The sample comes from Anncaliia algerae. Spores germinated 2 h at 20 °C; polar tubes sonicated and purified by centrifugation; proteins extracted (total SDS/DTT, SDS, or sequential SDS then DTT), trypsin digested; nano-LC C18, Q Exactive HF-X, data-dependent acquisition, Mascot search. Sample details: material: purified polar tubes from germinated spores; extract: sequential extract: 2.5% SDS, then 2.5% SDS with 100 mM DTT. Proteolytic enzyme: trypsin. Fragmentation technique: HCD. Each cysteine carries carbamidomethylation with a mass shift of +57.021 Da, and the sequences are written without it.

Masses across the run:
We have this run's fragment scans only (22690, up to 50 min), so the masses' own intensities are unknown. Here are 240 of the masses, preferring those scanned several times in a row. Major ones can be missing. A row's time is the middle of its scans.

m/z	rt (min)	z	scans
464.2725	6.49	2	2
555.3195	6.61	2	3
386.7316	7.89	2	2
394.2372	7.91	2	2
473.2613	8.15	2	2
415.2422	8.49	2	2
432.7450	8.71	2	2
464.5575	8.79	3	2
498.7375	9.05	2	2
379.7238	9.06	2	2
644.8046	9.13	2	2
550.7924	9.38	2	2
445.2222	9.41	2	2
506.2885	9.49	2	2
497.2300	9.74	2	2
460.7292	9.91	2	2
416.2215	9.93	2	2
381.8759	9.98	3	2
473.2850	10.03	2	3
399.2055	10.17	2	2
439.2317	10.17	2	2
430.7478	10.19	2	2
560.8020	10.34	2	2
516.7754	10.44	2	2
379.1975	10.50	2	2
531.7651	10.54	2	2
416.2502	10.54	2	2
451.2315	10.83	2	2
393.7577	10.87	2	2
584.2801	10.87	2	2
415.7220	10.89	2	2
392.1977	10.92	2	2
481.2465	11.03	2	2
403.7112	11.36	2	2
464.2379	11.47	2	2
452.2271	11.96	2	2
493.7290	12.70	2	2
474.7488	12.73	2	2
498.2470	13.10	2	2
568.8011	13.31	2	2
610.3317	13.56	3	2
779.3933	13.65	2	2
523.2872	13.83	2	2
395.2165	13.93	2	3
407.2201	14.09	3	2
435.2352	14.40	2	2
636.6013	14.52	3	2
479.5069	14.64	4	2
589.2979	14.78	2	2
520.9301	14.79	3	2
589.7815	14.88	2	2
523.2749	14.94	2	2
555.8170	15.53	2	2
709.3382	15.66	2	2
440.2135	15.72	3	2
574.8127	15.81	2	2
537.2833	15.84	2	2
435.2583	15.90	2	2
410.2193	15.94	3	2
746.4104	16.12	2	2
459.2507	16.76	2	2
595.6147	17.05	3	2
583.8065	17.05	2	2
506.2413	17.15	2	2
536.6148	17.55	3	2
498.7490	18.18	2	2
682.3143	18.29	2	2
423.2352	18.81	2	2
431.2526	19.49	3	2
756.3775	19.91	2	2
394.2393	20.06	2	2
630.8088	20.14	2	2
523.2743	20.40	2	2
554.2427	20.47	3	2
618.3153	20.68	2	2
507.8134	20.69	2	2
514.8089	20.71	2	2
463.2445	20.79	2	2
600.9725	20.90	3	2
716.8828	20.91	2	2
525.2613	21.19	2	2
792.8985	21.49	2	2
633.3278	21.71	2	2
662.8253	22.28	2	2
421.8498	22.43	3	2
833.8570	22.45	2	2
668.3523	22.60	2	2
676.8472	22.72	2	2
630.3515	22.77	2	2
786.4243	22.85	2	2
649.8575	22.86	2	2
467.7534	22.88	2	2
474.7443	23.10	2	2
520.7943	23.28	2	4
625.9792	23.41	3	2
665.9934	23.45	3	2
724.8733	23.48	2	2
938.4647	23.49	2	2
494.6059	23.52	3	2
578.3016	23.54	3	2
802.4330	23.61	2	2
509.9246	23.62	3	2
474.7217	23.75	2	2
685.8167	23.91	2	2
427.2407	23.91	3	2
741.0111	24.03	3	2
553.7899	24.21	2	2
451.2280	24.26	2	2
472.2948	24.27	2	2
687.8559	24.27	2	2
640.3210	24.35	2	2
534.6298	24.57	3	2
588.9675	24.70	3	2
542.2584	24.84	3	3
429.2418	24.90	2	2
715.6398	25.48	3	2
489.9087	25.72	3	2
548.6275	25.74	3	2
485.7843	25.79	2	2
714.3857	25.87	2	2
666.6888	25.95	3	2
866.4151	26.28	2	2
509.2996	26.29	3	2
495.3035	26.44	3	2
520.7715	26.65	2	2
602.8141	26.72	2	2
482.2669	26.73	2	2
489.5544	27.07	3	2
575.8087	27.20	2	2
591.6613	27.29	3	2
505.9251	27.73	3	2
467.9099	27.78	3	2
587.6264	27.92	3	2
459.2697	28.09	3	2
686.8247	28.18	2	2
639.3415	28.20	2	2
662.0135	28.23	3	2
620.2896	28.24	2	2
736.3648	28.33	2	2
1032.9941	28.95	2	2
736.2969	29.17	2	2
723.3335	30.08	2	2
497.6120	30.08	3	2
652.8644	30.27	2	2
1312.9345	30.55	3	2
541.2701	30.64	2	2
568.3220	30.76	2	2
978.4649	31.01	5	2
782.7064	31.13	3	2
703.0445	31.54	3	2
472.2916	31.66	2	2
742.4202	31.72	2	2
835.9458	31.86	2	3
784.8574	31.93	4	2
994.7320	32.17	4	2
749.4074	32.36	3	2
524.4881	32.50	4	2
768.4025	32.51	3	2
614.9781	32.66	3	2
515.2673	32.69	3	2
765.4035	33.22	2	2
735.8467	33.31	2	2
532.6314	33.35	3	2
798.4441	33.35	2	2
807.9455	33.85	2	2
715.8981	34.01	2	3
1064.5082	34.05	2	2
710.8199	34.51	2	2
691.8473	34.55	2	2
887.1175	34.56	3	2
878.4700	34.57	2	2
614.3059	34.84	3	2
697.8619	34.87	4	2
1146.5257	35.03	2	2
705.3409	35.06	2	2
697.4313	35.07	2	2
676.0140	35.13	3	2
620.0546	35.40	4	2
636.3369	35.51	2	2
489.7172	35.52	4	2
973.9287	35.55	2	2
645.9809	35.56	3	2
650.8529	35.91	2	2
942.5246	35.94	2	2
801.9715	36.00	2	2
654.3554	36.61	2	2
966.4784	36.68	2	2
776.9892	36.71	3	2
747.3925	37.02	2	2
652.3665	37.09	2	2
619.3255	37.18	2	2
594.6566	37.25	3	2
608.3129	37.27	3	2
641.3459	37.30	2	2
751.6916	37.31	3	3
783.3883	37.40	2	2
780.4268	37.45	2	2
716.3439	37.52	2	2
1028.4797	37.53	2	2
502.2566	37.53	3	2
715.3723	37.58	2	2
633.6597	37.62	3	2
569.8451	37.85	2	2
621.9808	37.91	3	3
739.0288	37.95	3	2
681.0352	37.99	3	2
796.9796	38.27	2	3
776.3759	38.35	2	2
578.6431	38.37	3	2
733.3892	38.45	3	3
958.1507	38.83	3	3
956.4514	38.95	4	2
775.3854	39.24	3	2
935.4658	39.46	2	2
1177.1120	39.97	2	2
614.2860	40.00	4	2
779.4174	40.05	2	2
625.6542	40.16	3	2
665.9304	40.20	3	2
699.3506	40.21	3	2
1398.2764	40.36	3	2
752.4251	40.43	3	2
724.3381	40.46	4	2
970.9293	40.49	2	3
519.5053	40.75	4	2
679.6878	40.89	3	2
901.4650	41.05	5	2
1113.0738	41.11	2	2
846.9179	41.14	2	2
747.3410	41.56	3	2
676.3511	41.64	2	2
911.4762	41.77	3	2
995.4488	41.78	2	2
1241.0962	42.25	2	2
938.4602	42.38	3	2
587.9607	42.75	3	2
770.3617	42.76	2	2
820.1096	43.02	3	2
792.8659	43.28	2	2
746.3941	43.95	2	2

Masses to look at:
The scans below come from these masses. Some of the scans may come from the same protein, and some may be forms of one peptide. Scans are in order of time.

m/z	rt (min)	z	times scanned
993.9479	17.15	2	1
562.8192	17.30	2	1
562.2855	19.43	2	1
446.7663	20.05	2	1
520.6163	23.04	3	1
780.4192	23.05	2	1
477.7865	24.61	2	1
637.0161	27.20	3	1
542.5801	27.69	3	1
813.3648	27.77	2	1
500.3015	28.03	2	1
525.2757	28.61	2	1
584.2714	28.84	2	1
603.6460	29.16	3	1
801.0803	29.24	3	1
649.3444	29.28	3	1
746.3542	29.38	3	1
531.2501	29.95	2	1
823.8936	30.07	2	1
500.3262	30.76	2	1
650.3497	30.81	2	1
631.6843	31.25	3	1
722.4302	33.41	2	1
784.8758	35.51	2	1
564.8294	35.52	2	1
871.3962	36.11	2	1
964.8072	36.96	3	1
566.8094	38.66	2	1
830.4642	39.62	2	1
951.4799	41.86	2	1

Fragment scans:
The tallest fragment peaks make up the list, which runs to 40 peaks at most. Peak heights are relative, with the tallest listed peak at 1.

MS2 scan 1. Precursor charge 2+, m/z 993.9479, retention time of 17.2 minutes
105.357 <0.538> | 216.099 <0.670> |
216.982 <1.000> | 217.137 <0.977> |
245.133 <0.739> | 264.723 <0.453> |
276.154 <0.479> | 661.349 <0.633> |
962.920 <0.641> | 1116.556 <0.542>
Assignments:
m/z 276.15: y2 +EK
m/z 661.35: y6
m/z 245.13: b2 +MI
m/z 217.14: a2
m/z 216.10: internal-SQ
Match: MISQVNCYNTDGQTVEK, low
Protein: Large ribosomal subunit protein uL4 (H312_02237, A0A059F047), if the peptide is right

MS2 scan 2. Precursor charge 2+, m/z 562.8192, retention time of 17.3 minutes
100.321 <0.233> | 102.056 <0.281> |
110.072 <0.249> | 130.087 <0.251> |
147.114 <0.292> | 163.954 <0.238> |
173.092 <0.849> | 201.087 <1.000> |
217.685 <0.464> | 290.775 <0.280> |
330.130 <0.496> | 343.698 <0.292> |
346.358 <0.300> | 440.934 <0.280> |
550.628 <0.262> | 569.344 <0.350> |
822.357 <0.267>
Assignments:
m/z 147.11: y1 +K
m/z 569.34: y5
m/z 201.09: b2 +AE
m/z 330.13: b3 +E
m/z 130.09: y1-NH3
m/z 173.09: a2
m/z 102.06: immonium E
m/z 110.07: immonium H
Match: AEELLHTALK, high
Protein: 60S ribosomal protein L11 (H312_03536, A0A059EWL0)

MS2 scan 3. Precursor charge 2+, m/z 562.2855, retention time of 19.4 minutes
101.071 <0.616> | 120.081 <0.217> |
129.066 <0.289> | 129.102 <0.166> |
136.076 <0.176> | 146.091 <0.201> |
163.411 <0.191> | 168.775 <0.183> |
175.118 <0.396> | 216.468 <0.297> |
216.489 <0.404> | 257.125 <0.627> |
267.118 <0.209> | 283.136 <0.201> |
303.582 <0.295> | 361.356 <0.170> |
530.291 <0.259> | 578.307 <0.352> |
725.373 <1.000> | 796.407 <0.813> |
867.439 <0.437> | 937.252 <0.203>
Assignments:
m/z 175.12: y1 +R
m/z 578.31: y5
m/z 725.37: y6 +F
m/z 796.41: y7 +A
m/z 867.44: y8 +A
m/z 129.07: b2 +AG
m/z 257.13: b3 +Q
m/z 101.07: a2
m/z 120.08: immonium F
Match: AGQAAFANFAR, very high
Protein: Large ribosomal subunit protein uL4 (H312_02237, A0A059F047)

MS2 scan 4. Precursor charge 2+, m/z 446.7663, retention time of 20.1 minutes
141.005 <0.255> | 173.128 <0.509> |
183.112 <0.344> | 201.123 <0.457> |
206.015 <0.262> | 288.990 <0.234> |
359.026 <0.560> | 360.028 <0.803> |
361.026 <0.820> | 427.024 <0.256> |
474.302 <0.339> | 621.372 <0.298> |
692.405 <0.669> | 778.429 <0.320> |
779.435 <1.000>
Assignments:
m/z 474.30: y4
m/z 621.37: y5 +F
m/z 692.41: y6 +A
m/z 779.44: y7 +S
m/z 201.12: b2 +IS
m/z 183.11: b2-H2O
m/z 173.13: a2
Match: ISAFVTVR, very high
Protein: 60S ribosomal protein L11 (H312_03536, A0A059EWL0)

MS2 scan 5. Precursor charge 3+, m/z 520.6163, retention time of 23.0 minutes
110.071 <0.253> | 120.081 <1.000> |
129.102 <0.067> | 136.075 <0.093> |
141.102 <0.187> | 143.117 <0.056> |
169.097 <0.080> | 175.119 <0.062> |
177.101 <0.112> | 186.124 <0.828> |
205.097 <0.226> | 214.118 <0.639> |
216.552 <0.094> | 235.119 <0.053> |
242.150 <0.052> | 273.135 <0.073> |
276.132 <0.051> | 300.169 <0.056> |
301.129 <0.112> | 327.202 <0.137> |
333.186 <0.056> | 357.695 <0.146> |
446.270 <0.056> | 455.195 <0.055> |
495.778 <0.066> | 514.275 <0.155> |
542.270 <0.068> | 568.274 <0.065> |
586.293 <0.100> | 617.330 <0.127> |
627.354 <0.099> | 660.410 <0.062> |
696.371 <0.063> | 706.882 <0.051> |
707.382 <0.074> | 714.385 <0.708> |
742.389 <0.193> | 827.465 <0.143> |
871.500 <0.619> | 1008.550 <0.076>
Assignments:
m/z 175.12: y1 +R
m/z 333.19: y3 +TG
m/z 446.27: y4 +I
m/z 660.41: y6 +TL
m/z 871.50: y8 +PN
m/z 1008.55: y9 +H
m/z 706.88: y13++
m/z 205.10: b2 +FG
m/z 276.13: b3 +A
m/z 495.78: y9-H2O++
m/z 177.10: a2
m/z 242.15: internal-GAL
m/z 110.07: immonium H
m/z 120.08: immonium F
m/z 136.08: immonium Y
m/z 707.38: y13++ 13C
Match: FGALYHPNTLITGR, very high
Protein: Tubulin alpha chain (H312_02570, A0A059EZ94)
Further peaks fit a co-eluting peptide: NVIPPEMLK (2+), giving b2 214.12, b3 327.20, y5 617.33, y6 714.39, y7 827.47

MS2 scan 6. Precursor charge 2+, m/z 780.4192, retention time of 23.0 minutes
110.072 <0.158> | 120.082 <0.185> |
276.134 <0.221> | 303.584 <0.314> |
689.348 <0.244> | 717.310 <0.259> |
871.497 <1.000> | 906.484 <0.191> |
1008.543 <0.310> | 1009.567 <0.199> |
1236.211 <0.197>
The same neutral mass as scan 5, at another charge and at about the same time. Recurring here: that scan's b3, y8 and y9.
Assignments:
m/z 871.50: y8
m/z 1008.54: y9 +H
m/z 276.13: b3 +FGA
m/z 689.35: b6 +LYH
m/z 110.07: immonium H
m/z 120.08: immonium F
Match: FGALYHPNTLITGR, low
Protein: Tubulin alpha chain (H312_02570, A0A059EZ94), if the peptide is right

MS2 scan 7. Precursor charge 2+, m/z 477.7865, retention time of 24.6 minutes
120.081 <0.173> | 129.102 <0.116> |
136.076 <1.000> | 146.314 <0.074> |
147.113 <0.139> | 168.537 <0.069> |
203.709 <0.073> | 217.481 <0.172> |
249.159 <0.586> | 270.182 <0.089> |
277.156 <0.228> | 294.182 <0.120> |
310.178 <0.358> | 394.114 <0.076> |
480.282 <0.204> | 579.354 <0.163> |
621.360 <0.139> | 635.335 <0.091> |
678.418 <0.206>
Assignments:
m/z 147.11: y1 +K
m/z 310.18: y2 +Y
m/z 480.28: y4 +GI
m/z 579.35: y5 +V
m/z 678.42: y6 +V
m/z 277.16: b2 +YL
m/z 129.10: y1-H2O
m/z 249.16: a2
m/z 270.18: internal-VGI
m/z 136.08: immonium Y
Match: YLVVGIYK, high
Protein: 60S ribosomal protein L27 (H312_03251, A0A059EWR5)

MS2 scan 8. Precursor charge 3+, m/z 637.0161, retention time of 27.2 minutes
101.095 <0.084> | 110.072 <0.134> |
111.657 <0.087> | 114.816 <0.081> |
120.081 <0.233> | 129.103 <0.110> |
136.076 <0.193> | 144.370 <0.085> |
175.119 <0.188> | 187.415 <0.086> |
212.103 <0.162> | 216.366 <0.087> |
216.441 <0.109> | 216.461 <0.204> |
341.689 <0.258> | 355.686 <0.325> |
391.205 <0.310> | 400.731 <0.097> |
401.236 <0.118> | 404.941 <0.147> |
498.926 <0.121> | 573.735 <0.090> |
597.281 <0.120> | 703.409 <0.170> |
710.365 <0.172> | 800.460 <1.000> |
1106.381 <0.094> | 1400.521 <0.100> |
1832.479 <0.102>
Assignments:
m/z 175.12: y1 +R
m/z 703.41: y6
m/z 800.46: y7 +P
m/z 400.73: y7++
m/z 597.28: b6
m/z 710.37: b7 +I
m/z 355.69: b7++
m/z 391.21: b8++ +A
m/z 110.07: immonium H
Match: HAIAM[Oxidation]GIAASAVPSLLQSR, high
Protein: Large ribosomal subunit protein uL4 (H312_02237, A0A059F047)

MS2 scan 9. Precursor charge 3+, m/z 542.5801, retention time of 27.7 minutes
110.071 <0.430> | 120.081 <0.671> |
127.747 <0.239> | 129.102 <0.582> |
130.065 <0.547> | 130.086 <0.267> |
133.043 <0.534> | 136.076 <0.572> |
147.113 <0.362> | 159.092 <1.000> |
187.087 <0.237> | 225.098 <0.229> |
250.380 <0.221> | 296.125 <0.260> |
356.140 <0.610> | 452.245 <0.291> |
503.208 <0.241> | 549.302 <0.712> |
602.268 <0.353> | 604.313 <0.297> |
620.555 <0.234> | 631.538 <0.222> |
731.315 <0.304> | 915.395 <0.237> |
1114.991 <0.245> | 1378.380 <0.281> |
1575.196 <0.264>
Assignments:
m/z 147.11: y1 +K
m/z 452.25: y4 +TGF
m/z 549.30: y5 +P
m/z 225.10: b2 +SH
m/z 356.14: b3 +M
m/z 503.21: b4 +F
m/z 602.27: b5 +V
m/z 731.32: b6 +E
m/z 129.10: y1-H2O
m/z 130.09: y1-NH3
m/z 110.07: immonium H
m/z 120.08: immonium F
m/z 133.04: immonium C(cam)
m/z 159.09: immonium W
Match: SHMFVEWCPTGFK, very high
Protein: Tubulin alpha chain (H312_02570, A0A059EZ94)

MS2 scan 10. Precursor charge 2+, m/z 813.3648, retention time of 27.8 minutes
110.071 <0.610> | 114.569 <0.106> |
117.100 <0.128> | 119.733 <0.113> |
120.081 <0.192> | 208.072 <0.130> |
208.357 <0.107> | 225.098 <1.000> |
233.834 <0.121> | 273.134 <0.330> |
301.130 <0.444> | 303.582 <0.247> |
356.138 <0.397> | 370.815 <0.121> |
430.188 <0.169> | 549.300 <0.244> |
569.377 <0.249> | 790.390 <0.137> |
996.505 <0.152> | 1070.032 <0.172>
The same neutral mass as scan 9, in a different charge state and at about the same time. Recurring here: that scan's b2, b3 and y5.
Assignments:
m/z 549.30: y5
m/z 225.10: b2 +SH
m/z 356.14: b3 +M
m/z 110.07: immonium H
m/z 120.08: immonium F
Match: SHMFVEWCPTGFK, high
Protein: Tubulin alpha chain (H312_02570, A0A059EZ94)

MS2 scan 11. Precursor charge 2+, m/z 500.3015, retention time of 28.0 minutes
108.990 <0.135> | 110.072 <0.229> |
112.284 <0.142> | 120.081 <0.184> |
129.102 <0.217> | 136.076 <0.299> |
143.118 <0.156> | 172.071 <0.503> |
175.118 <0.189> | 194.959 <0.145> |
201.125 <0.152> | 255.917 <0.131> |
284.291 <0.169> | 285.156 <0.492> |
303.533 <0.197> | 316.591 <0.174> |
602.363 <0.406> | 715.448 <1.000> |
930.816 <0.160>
Assignments:
m/z 175.12: y1 +R
m/z 602.36: y5
m/z 715.45: y6 +L
m/z 172.07: b2 +NG
m/z 285.16: b3 +I
m/z 201.13: internal-LS
Match: NGILSLNLR, high
Protein: Importin subunit alpha (H312_00360, A0A059F5F3)

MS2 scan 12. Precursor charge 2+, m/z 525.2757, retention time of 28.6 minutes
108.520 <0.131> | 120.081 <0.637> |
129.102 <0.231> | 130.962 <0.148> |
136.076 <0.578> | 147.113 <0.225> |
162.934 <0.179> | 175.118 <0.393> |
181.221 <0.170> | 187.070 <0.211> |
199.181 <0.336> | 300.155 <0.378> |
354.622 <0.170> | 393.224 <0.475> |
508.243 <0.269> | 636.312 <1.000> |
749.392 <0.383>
Assignments:
m/z 175.12: y1 +R
m/z 393.22: y3 +AF
m/z 508.24: y4 +D
m/z 636.31: y5 +Q
m/z 749.39: y6 +I
m/z 187.07: b2 +AD
m/z 300.16: b3 +L
m/z 120.08: immonium F
Match: ADLIQDAFR with an M+1 precursor, very high
Protein: Large ribosomal subunit protein uL4 (H312_02237, A0A059F047)

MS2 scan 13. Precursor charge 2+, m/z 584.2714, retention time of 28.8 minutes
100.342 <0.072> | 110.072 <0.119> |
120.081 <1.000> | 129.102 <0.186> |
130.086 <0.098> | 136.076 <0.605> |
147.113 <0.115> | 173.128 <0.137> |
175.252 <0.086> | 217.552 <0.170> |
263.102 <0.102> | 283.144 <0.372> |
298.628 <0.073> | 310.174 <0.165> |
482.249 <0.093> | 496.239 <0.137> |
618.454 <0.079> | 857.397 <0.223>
Assignments:
m/z 147.11: y1 +K
m/z 310.17: y2 +Y
m/z 496.24: y4 +GE
m/z 857.40: y7 +DFV
m/z 129.10: y1-H2O
m/z 130.09: y1-NH3
m/z 283.14: a2
m/z 263.10: internal-DF
m/z 120.08: immonium F
m/z 136.08: immonium Y
Match: FYDFVGEYK, very high
Protein: Uncharacterized protein (H312_02927, A0A059EY99)

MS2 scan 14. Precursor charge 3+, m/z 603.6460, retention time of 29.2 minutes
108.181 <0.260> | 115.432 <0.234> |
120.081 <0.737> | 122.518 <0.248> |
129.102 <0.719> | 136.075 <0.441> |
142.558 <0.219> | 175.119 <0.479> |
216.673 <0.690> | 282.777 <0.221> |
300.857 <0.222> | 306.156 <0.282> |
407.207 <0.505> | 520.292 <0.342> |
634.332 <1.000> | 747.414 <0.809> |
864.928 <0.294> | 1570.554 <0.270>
Assignments:
m/z 175.12: y1 +R
m/z 306.16: y2 +M
m/z 407.21: y3 +T
m/z 520.29: y4 +L
m/z 634.33: y5 +N
m/z 747.41: y6 +L
m/z 136.08: immonium Y
Match: IKEENYDGILNLTMR, high
Protein: Diphosphomevalonate decarboxylase (H312_00565, A0A059F4T3)

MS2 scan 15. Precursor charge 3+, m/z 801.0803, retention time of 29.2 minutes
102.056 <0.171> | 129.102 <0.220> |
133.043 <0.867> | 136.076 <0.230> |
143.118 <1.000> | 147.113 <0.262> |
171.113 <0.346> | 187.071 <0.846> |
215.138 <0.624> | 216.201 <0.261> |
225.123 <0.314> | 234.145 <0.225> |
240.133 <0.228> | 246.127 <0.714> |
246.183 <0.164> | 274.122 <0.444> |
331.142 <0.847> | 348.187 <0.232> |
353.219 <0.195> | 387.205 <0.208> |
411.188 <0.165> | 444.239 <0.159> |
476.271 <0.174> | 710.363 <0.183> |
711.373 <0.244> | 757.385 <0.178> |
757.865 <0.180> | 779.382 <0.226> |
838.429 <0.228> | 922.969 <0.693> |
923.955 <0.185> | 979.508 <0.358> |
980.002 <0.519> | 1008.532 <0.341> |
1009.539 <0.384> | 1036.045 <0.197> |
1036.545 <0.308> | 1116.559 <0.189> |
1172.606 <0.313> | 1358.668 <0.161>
Assignments:
m/z 147.11: y1 +K
m/z 234.15: y2 +S
m/z 348.19: y3 +N
m/z 922.97: y16++
m/z 979.51: y17++ +L
m/z 1036.05: y18++ +L
m/z 171.11: b2 +AV
m/z 331.14: b3 +C
m/z 129.10: y1-H2O
m/z 444.24: y4-NH3
m/z 143.12: a2
m/z 387.21: internal-CLL
m/z 102.06: immonium E
m/z 133.04: immonium C(cam)
m/z 980.00: y17++ 13C
m/z 1036.55: y18++ 13C
Match: AVCLLSNTTAIREPWNNLNSK, high
Protein: Tubulin alpha chain (H312_02570, A0A059EZ94)

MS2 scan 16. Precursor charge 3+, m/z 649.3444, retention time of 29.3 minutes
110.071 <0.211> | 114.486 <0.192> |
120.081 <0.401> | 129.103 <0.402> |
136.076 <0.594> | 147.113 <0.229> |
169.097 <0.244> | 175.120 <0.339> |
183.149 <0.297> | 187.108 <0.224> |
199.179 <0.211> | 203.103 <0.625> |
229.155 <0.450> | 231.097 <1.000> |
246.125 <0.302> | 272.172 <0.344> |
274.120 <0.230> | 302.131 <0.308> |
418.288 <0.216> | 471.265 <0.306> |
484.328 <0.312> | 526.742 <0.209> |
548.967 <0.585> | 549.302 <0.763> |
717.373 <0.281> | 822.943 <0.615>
Assignments:
m/z 175.12: y1 +R
m/z 272.17: y2 +P
m/z 484.33: y4 +LV
m/z 822.94: y14++
m/z 548.97: y14+++
m/z 231.10: b2 +TE
m/z 302.13: b3 +A
m/z 717.37: y12-NH3++
m/z 203.10: a2
m/z 169.10: internal-AP
m/z 110.07: immonium H
m/z 549.30: y14+++ 13C
Match: TEAPPIQEMVQTHLVPR, moderate
Protein: Importin subunit alpha (H312_00360, A0A059F5F3), if the peptide is right

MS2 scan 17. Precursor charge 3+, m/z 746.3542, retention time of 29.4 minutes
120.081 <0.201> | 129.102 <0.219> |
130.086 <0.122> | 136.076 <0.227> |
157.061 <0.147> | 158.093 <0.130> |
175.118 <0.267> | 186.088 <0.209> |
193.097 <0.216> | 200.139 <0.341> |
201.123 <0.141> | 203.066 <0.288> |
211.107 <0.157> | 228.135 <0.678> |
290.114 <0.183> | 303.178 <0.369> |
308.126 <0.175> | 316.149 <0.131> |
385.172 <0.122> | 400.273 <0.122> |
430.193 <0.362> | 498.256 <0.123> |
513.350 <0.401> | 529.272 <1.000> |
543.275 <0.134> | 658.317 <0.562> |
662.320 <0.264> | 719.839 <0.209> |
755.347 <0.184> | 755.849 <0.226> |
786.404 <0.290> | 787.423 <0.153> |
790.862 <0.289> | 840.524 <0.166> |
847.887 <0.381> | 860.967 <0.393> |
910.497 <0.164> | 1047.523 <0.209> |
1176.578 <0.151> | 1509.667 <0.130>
Assignments:
m/z 175.12: y1 +R
m/z 303.18: y2 +Q
m/z 529.27: y4 +PE
m/z 658.32: y5 +E
m/z 786.40: y6 +K
m/z 1047.52: y8 +NF
m/z 1176.58: y9 +E
m/z 662.32: y10++ +F
m/z 719.84: y11++ +D
m/z 1509.67: y12 +A
m/z 755.35: y12++
m/z 790.86: y13++ +A
m/z 847.89: y14++ +N
m/z 203.07: b2 +SD
m/z 316.15: b3 +L
m/z 430.19: b4 +N
m/z 543.28: b5 +I
m/z 158.09: y1-NH3
m/z 186.09: internal-NA
m/z 200.14: internal-LN-CO
m/z 228.14: internal-LN
m/z 120.08: immonium F
m/z 755.85: y12++ 13C
Match: SDLNINAADFENFKEPEQR, very high
Protein: 60S ribosomal protein L27 (H312_03251, A0A059EWR5)

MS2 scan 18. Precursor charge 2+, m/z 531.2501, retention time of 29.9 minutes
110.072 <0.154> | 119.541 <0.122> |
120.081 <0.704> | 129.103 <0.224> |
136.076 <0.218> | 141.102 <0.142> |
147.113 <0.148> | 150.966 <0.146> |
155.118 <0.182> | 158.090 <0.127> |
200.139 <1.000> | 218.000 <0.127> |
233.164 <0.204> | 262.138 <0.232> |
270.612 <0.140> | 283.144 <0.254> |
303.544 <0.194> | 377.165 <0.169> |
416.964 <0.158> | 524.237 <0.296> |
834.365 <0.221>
Assignments:
m/z 147.11: y1 +K
m/z 262.14: y2 +D
m/z 377.17: y3 +D
m/z 524.24: y4 +F
m/z 834.37: y6 +YF
m/z 129.10: y1-H2O
m/z 200.14: a2
m/z 120.08: immonium F
m/z 136.08: immonium Y
Match: NIYFFDDK, very high
Protein: Pyrimidine 5'-nucleotidase (H312_01972, A0A059F0I0)

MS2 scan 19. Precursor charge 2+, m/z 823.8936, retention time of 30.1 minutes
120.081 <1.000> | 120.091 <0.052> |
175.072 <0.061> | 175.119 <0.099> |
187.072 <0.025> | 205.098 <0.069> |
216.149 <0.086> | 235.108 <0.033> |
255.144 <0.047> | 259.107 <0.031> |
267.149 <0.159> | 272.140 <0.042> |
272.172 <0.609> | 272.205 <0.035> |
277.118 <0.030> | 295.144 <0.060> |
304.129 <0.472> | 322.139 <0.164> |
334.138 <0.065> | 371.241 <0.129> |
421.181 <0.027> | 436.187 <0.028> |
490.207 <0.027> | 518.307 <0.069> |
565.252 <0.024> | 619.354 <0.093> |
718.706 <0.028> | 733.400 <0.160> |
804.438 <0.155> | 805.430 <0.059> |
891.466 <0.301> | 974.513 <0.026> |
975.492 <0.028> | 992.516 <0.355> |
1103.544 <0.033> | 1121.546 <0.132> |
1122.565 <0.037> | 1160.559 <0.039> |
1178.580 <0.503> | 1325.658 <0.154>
Assignments:
m/z 175.12: y1 +R
m/z 272.17: y2 +P
m/z 371.24: y3 +V
m/z 518.31: y4 +F
m/z 619.35: y5 +T
m/z 733.40: y6 +N
m/z 804.44: y7 +A
m/z 891.47: y8 +S
m/z 992.52: y9 +T
m/z 1121.55: y10 +E
m/z 1178.58: y11 +G
m/z 1325.66: y12 +F
m/z 175.07: b2 +SS
m/z 322.14: b3 +F
m/z 255.14: y2-NH3
m/z 974.51: y9-H2O
m/z 975.49: y9-NH3
m/z 1103.54: y10-H2O
m/z 1160.56: y11-H2O
m/z 304.13: b3-H2O
m/z 187.07: internal-GE
m/z 205.10: internal-FG
m/z 235.11: internal-SF
m/z 267.15: internal-FF-CO
m/z 295.14: internal-FF
m/z 334.14: internal-FGE
m/z 120.08: immonium F
Match: SSFFGETSANTFVPR, very high
Protein: Tubulin alpha chain (H312_02570, A0A059EZ94)

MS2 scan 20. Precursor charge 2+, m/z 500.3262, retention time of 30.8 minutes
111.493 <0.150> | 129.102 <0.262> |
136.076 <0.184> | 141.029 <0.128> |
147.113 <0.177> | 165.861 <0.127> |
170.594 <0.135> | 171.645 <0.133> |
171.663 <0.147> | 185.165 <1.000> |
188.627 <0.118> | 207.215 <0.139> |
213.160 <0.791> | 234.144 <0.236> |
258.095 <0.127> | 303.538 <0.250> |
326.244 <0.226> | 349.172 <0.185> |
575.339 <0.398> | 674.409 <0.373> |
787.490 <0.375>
Assignments:
m/z 147.11: y1 +K
m/z 234.14: y2 +S
m/z 349.17: y3 +D
m/z 575.34: y5 +IL
m/z 674.41: y6 +V
m/z 787.49: y7 +I
m/z 213.16: b2 +VL
m/z 326.24: b3 +I
m/z 129.10: y1-H2O
m/z 185.17: a2
Match: VLIVILDSK, very high
Protein: Diphosphomevalonate decarboxylase (H312_00565, A0A059F4T3)

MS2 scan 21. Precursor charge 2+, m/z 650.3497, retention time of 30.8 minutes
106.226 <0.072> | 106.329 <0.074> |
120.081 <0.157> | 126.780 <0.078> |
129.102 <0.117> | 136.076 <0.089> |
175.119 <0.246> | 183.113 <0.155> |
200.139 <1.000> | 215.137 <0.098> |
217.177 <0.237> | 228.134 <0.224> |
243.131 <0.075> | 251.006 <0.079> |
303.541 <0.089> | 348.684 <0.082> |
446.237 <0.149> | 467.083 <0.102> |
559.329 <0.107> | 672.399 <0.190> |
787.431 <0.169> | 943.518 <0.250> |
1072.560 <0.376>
Assignments:
m/z 175.12: y1 +R
m/z 446.24: y4 +GVD
m/z 559.33: y5 +I
m/z 672.40: y6 +L
m/z 787.43: y7 +D
m/z 943.52: y9 +GV
m/z 1072.56: y10 +E
m/z 228.13: b2 +NI
m/z 200.14: a2
Match: NIEGVDLIGVDR, very high
Protein: Large ribosomal subunit protein uL4 (H312_02237, A0A059F047)

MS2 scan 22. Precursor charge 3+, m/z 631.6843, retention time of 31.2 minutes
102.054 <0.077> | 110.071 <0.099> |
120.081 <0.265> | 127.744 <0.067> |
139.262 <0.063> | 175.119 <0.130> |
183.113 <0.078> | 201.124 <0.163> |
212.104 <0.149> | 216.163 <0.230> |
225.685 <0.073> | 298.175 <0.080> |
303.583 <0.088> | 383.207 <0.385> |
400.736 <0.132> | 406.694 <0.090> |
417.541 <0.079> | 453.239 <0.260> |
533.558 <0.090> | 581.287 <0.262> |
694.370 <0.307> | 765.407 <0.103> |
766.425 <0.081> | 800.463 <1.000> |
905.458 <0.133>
Against scan 8, the neutral mass is about 16.00 Da lighter. The peaks in common include scan 8's y1, y7 and y7++. Shifted by that mass, divided by the ion's charge: that scan's b6 to 581.29, b7 to 694.37, b8++ to 383.21.
Assignments:
m/z 175.12: y1 +R
m/z 800.46: y7
m/z 400.74: y7++
m/z 581.29: b6
m/z 694.37: b7 +I
m/z 765.41: b8 +A
m/z 383.21: b8++
m/z 905.46: b10-H2O
m/z 453.24: b10-H2O++
m/z 183.11: internal-SL-H2O
m/z 201.12: internal-SL
m/z 298.18: internal-PSL
m/z 110.07: immonium H
Match: HAIAMGIAASAVPSLLQSR, high
Protein: Large ribosomal subunit protein uL4 (H312_02237, A0A059F047)

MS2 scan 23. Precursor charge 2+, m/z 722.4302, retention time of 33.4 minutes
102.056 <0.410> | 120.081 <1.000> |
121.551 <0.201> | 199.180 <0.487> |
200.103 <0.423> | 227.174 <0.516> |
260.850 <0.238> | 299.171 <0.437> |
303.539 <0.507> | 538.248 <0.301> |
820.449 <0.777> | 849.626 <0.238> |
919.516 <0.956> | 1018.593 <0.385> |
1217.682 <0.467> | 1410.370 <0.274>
Assignments:
m/z 820.45: y8
m/z 919.52: y9 +V
m/z 1018.59: y10 +V
m/z 1217.68: y12 +AQ
m/z 227.17: b2 +II
m/z 199.18: a2
m/z 200.10: internal-AQ
m/z 299.17: internal-AQV
Match: IIAQVVSSVTASLR, high
Protein: Tubulin alpha chain (H312_02570, A0A059EZ94)

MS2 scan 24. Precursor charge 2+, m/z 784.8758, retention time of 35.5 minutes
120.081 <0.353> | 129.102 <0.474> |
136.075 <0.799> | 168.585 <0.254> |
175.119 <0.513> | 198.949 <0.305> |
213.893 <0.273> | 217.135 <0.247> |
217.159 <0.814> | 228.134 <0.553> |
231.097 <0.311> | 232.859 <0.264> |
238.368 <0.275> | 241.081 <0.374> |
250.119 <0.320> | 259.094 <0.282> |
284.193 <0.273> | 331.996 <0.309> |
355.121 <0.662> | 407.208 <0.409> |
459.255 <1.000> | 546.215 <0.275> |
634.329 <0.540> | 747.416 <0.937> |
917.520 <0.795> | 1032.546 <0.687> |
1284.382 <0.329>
Assignments:
m/z 175.12: y1 +R
m/z 407.21: y3 +TM
m/z 634.33: y5 +NL
m/z 747.42: y6 +L
m/z 917.52: y8 +GI
m/z 1032.55: y9 +D
m/z 259.09: b2 +EE
m/z 241.08: b2-H2O
m/z 355.12: b3-H2O
m/z 231.10: a2
m/z 228.13: internal-LN
m/z 284.19: internal-GIL
m/z 136.08: immonium Y
Match: EENYDGILNLTMR with an M+1 precursor, very high
Protein: Diphosphomevalonate decarboxylase (H312_00565, A0A059F4T3)

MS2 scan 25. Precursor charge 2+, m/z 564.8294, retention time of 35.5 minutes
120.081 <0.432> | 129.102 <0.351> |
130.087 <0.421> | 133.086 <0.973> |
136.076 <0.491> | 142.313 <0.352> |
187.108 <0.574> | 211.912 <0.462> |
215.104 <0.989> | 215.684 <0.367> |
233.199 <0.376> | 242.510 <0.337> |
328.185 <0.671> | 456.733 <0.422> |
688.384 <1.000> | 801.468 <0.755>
Assignments:
m/z 688.38: y6
m/z 801.47: y7 +I
m/z 215.10: b2 +VD
m/z 328.19: b3 +L
m/z 129.10: y1-H2O
m/z 130.09: y1-NH3
m/z 187.11: a2
Match: VDLIEDALLK, high
Protein: Pyrimidine 5'-nucleotidase (H312_01972, A0A059F0I0)

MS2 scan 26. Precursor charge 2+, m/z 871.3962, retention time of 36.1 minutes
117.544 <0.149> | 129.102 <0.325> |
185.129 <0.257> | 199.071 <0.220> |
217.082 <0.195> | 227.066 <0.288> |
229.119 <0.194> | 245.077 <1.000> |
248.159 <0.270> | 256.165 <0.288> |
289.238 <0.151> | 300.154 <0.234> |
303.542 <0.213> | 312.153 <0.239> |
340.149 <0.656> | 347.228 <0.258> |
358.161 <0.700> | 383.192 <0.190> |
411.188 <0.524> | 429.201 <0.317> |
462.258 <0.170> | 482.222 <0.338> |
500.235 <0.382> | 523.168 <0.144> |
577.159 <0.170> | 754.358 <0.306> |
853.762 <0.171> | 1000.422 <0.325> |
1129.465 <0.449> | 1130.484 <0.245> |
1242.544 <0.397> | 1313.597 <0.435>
Assignments:
m/z 248.16: y2 +TK
m/z 347.23: y3 +V
m/z 462.26: y4 +D
m/z 754.36: y6 +YE
m/z 1000.42: y8 +MD
m/z 1129.47: y9 +E
m/z 1242.54: y10 +L
m/z 1313.60: y11 +A
m/z 245.08: b2 +ED
m/z 358.16: b3 +L
m/z 429.20: b4 +A
m/z 500.24: b5 +A
m/z 129.10: y1-H2O
m/z 227.07: b2-H2O
m/z 340.15: b3-H2O
m/z 411.19: b4-H2O
m/z 482.22: b5-H2O
m/z 217.08: a2
m/z 185.13: internal-LA
m/z 229.12: internal-DL
m/z 256.17: internal-LAA
m/z 300.15: internal-DLA
m/z 523.17: internal-DYED
Match: EDLAALEMDYEDVTK, very high
Protein: Tubulin alpha chain (H312_02570, A0A059EZ94)

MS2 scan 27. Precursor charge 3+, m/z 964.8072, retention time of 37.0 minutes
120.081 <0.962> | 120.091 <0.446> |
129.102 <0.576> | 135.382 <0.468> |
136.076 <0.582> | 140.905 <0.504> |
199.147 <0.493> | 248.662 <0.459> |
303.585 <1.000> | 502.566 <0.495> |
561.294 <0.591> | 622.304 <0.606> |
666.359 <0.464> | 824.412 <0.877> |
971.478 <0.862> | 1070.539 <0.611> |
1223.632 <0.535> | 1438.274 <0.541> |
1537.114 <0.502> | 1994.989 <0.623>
Assignments:
m/z 824.41: y7
m/z 971.48: y8 +F
m/z 1070.54: y9 +V
m/z 622.30: b5
m/z 561.29: b10++
m/z 129.10: y1-H2O
m/z 120.08: immonium F
m/z 136.08: immonium Y
Match: KGYCLPTSITSAEDVEAVFYTDAVQK, low
Protein: Large ribosomal subunit protein uL4 (H312_02237, A0A059F047), if the peptide is right

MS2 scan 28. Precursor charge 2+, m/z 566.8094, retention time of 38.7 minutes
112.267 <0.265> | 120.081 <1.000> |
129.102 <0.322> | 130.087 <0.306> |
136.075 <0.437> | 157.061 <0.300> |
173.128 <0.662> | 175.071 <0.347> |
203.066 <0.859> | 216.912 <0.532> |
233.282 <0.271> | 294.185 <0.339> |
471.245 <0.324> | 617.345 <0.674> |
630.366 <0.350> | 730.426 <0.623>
Assignments:
m/z 617.35: y5
m/z 730.43: y6 +L
m/z 203.07: b2 +SD
m/z 129.10: y1-H2O
m/z 130.09: y1-NH3
m/z 175.07: a2
m/z 471.25: internal-LLDE
Match: SDSLLDELIK, high
Protein: Uncharacterized protein (H312_03062, A0A059EXY9)

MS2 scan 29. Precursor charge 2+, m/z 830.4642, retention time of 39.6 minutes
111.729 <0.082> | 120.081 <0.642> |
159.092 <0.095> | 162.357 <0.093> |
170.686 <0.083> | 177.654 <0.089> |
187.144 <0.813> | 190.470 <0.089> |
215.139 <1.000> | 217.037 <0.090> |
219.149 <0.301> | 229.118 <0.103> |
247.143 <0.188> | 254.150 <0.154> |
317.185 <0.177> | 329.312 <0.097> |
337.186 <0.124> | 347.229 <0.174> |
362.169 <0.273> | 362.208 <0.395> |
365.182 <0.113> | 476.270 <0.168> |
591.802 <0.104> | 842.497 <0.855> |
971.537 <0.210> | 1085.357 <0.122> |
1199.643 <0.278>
Assignments:
m/z 347.23: y3 +SIK
m/z 476.27: y4 +E
m/z 842.50: y8
m/z 971.54: y9 +E
m/z 1199.64: y11 +DL
m/z 215.14: b2 +TL
m/z 362.21: b3 +F
m/z 187.14: a2
m/z 219.15: internal-FV-CO
m/z 229.12: internal-DL
m/z 247.14: internal-FV
m/z 254.15: internal-PGV
m/z 362.17: internal-FVD
m/z 120.08: immonium F
Match: TLFVDLEPGVIESIK, very high
Protein: Tubulin alpha chain (H312_02570, A0A059EZ94)

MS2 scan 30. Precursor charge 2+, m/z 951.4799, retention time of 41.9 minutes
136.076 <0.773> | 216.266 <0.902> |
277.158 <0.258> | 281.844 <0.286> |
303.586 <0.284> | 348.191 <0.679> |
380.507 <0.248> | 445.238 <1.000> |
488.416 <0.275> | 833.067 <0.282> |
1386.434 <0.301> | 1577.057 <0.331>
Assignments:
m/z 445.24: y4
m/z 348.19: b3 +ALY
m/z 136.08: immonium Y
Match: ALYIFDIDETLYPSNK, low
Protein: Pyrimidine 5'-nucleotidase (H312_01972, A0A059F0I0), if the peptide is right

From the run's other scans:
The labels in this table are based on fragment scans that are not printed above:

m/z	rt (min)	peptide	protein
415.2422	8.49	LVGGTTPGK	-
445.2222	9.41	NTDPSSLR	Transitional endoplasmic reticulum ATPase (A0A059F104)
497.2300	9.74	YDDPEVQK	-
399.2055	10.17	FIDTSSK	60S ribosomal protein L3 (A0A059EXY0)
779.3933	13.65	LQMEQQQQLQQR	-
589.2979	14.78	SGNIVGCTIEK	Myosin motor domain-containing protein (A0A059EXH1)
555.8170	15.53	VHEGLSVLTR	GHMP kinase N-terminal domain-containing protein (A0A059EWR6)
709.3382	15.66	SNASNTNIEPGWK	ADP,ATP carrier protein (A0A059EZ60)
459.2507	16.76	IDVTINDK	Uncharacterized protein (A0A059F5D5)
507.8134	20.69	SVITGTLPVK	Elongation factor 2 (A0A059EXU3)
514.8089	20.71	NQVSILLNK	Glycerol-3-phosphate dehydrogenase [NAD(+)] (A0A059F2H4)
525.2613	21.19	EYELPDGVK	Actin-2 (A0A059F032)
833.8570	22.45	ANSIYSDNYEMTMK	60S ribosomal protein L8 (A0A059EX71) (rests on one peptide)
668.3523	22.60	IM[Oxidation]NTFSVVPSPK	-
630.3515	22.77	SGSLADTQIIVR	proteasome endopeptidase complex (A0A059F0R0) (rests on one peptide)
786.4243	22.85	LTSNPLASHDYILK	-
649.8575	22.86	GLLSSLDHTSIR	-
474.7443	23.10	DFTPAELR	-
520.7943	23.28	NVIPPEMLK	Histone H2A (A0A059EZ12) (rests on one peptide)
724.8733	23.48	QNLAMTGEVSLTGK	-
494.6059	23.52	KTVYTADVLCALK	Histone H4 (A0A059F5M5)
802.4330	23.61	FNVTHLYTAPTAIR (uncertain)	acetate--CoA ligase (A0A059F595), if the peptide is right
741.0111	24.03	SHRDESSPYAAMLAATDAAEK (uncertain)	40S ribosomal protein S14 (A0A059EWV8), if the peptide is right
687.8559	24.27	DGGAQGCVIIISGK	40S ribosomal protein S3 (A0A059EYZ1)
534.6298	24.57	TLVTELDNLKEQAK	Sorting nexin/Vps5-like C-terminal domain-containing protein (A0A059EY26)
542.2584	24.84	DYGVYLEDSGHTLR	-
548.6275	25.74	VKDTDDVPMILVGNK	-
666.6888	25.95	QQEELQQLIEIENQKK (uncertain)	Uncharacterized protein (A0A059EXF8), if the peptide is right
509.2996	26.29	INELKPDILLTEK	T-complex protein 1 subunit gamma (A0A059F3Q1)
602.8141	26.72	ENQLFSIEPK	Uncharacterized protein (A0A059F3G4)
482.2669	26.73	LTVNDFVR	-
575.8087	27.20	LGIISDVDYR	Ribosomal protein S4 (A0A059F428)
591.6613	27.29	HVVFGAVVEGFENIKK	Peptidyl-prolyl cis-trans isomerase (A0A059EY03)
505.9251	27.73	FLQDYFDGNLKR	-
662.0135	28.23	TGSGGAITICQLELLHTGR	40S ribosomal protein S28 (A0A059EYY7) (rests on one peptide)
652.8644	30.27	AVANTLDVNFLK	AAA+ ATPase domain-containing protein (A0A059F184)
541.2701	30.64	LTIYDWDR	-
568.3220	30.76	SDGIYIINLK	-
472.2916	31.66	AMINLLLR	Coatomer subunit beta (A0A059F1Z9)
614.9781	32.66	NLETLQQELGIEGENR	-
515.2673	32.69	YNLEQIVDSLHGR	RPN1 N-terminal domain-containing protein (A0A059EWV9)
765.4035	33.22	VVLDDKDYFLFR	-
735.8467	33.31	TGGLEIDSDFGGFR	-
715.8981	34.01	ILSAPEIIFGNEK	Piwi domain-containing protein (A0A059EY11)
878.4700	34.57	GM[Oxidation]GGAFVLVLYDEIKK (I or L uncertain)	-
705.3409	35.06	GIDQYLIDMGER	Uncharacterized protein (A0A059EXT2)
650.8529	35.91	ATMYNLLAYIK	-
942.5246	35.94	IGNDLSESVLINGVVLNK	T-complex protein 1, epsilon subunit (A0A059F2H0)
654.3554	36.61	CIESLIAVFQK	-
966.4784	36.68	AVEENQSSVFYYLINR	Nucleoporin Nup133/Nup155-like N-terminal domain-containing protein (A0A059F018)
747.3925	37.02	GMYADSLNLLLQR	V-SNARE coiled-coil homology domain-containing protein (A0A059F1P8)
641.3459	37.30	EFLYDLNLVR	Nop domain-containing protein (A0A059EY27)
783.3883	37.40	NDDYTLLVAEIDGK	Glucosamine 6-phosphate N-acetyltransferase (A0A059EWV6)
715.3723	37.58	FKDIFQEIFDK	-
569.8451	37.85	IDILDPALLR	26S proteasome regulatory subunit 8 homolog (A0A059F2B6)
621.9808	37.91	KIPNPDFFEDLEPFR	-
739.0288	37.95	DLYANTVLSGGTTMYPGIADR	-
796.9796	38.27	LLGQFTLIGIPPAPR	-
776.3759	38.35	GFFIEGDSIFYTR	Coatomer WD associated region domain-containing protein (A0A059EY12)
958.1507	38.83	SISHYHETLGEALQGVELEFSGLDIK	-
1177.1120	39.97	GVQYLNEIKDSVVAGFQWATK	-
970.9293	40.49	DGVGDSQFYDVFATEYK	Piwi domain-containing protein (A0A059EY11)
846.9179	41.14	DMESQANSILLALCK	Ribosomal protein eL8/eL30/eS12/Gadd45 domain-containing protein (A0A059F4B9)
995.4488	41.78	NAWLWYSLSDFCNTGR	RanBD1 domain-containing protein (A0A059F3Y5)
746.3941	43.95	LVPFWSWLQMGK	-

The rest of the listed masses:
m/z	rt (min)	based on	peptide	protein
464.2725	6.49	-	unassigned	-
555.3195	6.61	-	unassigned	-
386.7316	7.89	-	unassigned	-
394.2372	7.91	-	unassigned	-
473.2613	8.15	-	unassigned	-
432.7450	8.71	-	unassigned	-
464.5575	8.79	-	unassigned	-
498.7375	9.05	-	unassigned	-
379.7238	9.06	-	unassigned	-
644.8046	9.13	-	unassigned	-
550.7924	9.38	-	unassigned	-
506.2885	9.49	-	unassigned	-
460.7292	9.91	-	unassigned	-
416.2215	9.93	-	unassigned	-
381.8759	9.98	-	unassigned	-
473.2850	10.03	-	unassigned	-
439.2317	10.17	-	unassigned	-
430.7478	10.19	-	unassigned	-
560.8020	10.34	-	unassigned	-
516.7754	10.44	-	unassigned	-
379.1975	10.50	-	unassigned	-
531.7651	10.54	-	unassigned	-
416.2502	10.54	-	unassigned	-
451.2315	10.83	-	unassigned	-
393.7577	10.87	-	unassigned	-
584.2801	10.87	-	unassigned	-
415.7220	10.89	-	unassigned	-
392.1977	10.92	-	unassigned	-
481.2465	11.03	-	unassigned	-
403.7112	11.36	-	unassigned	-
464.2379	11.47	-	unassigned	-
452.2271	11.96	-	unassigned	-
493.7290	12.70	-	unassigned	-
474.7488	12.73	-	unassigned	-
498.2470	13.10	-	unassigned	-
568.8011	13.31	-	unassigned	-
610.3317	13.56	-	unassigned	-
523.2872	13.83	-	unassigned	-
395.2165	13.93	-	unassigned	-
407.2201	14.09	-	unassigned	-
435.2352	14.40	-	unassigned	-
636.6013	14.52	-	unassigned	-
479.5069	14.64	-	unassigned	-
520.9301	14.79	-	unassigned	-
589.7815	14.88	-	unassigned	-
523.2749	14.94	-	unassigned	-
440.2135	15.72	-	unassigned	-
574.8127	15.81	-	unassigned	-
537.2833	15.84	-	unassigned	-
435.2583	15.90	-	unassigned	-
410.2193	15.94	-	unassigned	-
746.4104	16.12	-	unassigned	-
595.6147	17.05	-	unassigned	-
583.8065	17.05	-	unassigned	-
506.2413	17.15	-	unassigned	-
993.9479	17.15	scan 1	MISQVNCYNTDGQTVEK (uncertain)	Large ribosomal subunit protein uL4 (A0A059F047), if the peptide is right
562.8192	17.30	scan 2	AEELLHTALK	60S ribosomal protein L11 (A0A059EWL0)
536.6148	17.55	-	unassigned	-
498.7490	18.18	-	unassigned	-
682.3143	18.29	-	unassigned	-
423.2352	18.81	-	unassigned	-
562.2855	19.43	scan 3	AGQAAFANFAR	Large ribosomal subunit protein uL4 (A0A059F047)
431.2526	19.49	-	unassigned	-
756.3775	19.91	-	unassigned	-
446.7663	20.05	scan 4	ISAFVTVR	60S ribosomal protein L11 (A0A059EWL0)
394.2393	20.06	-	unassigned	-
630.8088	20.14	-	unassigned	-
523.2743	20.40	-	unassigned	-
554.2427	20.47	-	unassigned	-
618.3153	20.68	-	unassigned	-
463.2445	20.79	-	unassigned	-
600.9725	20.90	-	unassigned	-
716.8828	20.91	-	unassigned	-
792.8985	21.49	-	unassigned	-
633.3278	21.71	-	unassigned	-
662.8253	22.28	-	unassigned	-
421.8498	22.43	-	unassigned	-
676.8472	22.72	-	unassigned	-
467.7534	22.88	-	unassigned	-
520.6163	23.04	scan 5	FGALYHPNTLITGR	Tubulin alpha chain (A0A059EZ94)
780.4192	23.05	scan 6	FGALYHPNTLITGR (uncertain)	Tubulin alpha chain (A0A059EZ94), if the peptide is right
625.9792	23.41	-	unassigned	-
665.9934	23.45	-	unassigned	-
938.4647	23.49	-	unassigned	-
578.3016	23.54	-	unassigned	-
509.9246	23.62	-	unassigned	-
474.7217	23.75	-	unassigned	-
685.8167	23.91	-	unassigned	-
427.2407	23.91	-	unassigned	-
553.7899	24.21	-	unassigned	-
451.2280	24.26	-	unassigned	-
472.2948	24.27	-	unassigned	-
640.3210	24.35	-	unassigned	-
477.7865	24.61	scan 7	YLVVGIYK	60S ribosomal protein L27 (A0A059EWR5)
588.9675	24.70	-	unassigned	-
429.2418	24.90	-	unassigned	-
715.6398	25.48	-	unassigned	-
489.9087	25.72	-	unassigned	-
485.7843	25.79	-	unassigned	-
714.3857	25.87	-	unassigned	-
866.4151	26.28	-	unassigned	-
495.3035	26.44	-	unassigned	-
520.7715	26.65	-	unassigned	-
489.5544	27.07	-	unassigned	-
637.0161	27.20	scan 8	HAIAM[Oxidation]GIAASAVPSLLQSR	Large ribosomal subunit protein uL4 (A0A059F047)
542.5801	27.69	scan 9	SHMFVEWCPTGFK	Tubulin alpha chain (A0A059EZ94)
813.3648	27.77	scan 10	SHMFVEWCPTGFK	Tubulin alpha chain (A0A059EZ94)
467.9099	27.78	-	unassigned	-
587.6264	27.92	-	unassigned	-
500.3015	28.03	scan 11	NGILSLNLR	Importin subunit alpha (A0A059F5F3)
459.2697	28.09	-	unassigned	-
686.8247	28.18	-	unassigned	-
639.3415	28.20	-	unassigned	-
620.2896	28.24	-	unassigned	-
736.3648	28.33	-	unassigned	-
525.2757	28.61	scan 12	ADLIQDAFR with an M+1 precursor	Large ribosomal subunit protein uL4 (A0A059F047)
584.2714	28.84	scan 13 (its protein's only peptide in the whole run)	FYDFVGEYK	Uncharacterized protein (A0A059EY99) (rests on one peptide)
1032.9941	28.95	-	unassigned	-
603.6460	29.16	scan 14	IKEENYDGILNLTMR	Diphosphomevalonate decarboxylase (A0A059F4T3)
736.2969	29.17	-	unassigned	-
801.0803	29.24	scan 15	AVCLLSNTTAIREPWNNLNSK	Tubulin alpha chain (A0A059EZ94)
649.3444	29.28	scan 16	TEAPPIQEMVQTHLVPR (uncertain)	Importin subunit alpha (A0A059F5F3), if the peptide is right
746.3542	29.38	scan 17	SDLNINAADFENFKEPEQR	60S ribosomal protein L27 (A0A059EWR5)
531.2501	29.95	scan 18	NIYFFDDK	Pyrimidine 5'-nucleotidase (A0A059F0I0)
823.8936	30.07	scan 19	SSFFGETSANTFVPR	Tubulin alpha chain (A0A059EZ94)
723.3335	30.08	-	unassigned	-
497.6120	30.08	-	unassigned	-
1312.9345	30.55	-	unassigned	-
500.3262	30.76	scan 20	VLIVILDSK	Diphosphomevalonate decarboxylase (A0A059F4T3)
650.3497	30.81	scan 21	NIEGVDLIGVDR	Large ribosomal subunit protein uL4 (A0A059F047)
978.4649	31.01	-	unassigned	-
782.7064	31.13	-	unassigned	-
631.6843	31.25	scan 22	HAIAMGIAASAVPSLLQSR	Large ribosomal subunit protein uL4 (A0A059F047)
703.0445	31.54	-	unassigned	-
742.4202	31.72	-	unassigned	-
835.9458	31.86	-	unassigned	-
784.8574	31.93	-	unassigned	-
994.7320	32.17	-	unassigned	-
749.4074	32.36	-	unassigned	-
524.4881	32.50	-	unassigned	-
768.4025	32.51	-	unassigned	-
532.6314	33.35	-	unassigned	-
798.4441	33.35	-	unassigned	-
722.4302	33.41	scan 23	IIAQVVSSVTASLR	Tubulin alpha chain (A0A059EZ94)
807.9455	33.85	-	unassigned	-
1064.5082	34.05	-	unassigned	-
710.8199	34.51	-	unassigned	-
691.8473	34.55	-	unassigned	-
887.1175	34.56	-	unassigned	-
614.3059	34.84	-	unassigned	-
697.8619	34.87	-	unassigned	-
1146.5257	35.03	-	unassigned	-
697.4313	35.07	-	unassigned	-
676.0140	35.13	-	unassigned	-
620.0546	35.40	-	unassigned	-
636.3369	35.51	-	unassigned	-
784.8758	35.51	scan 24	EENYDGILNLTMR with an M+1 precursor	Diphosphomevalonate decarboxylase (A0A059F4T3)
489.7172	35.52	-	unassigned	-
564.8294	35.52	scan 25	VDLIEDALLK	Pyrimidine 5'-nucleotidase (A0A059F0I0)
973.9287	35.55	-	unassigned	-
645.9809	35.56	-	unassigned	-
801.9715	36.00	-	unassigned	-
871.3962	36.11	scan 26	EDLAALEMDYEDVTK	Tubulin alpha chain (A0A059EZ94)
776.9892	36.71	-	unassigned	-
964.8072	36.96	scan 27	KGYCLPTSITSAEDVEAVFYTDAVQK (uncertain)	Large ribosomal subunit protein uL4 (A0A059F047), if the peptide is right
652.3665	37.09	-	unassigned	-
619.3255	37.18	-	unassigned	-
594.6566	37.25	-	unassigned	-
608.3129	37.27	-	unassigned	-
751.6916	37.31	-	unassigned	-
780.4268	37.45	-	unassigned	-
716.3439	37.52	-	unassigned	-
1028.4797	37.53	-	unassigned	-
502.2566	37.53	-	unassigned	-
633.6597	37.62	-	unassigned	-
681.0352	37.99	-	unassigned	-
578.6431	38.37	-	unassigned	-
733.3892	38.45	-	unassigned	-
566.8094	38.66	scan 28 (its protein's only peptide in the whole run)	SDSLLDELIK	Uncharacterized protein (A0A059EXY9) (rests on one peptide)
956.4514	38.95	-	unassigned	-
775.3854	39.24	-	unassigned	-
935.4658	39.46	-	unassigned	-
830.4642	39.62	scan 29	TLFVDLEPGVIESIK	Tubulin alpha chain (A0A059EZ94)
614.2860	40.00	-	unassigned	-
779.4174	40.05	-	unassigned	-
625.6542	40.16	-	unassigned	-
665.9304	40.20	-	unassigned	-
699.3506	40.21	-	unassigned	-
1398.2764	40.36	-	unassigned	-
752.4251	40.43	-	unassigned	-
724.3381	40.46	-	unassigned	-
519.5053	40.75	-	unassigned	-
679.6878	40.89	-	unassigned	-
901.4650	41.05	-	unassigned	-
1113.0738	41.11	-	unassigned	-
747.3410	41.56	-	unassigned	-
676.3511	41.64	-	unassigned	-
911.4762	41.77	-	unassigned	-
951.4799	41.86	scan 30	ALYIFDIDETLYPSNK (uncertain)	Pyrimidine 5'-nucleotidase (A0A059F0I0), if the peptide is right
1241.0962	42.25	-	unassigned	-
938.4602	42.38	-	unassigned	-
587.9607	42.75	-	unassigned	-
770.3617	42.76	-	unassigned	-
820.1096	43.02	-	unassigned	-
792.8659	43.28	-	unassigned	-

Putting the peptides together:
- Scans 2 and 4: 2 peptides of 60S ribosomal protein L11 (H312_03536, A0A059EWL0). These scans cover residues 65-72 and 76-85 of its 174 residues.
- Scans 3, 8, 12, 21 and 22: 4 peptides of Large ribosomal subunit protein uL4 (H312_02237, A0A059F047). These scans cover residues 31-39, 84-94, 119-137 and 220-231 of its 326 residues. Scans 1 and 27 may belong here too.
- Scans 5, 9, 10, 15, 19, 23, 26 and 29: 7 peptides of Tubulin alpha chain (H312_02570, A0A059EZ94). These scans cover residues 58-87, 91-104, 237-250, 347-359, 381-401 and 430-444 of its 446 residues. Scan 6 may belong here too.
- Scans 7 and 17: 2 peptides of 60S ribosomal protein L27 (H312_03251, A0A059EWR5). These scans cover residues 33-40 and 79-97 of its 126 residues.
- Scans 14, 20 and 24: 3 peptides of Diphosphomevalonate decarboxylase (H312_00565, A0A059F4T3). These scans cover residues 171-179 and 217-231 of its 307 residues.
- Scans 18 and 25: 2 peptides of Pyrimidine 5'-nucleotidase (H312_01972, A0A059F0I0). These scans cover residues 107-116 and 185-192 of its 227 residues. Scan 30 may belong here too.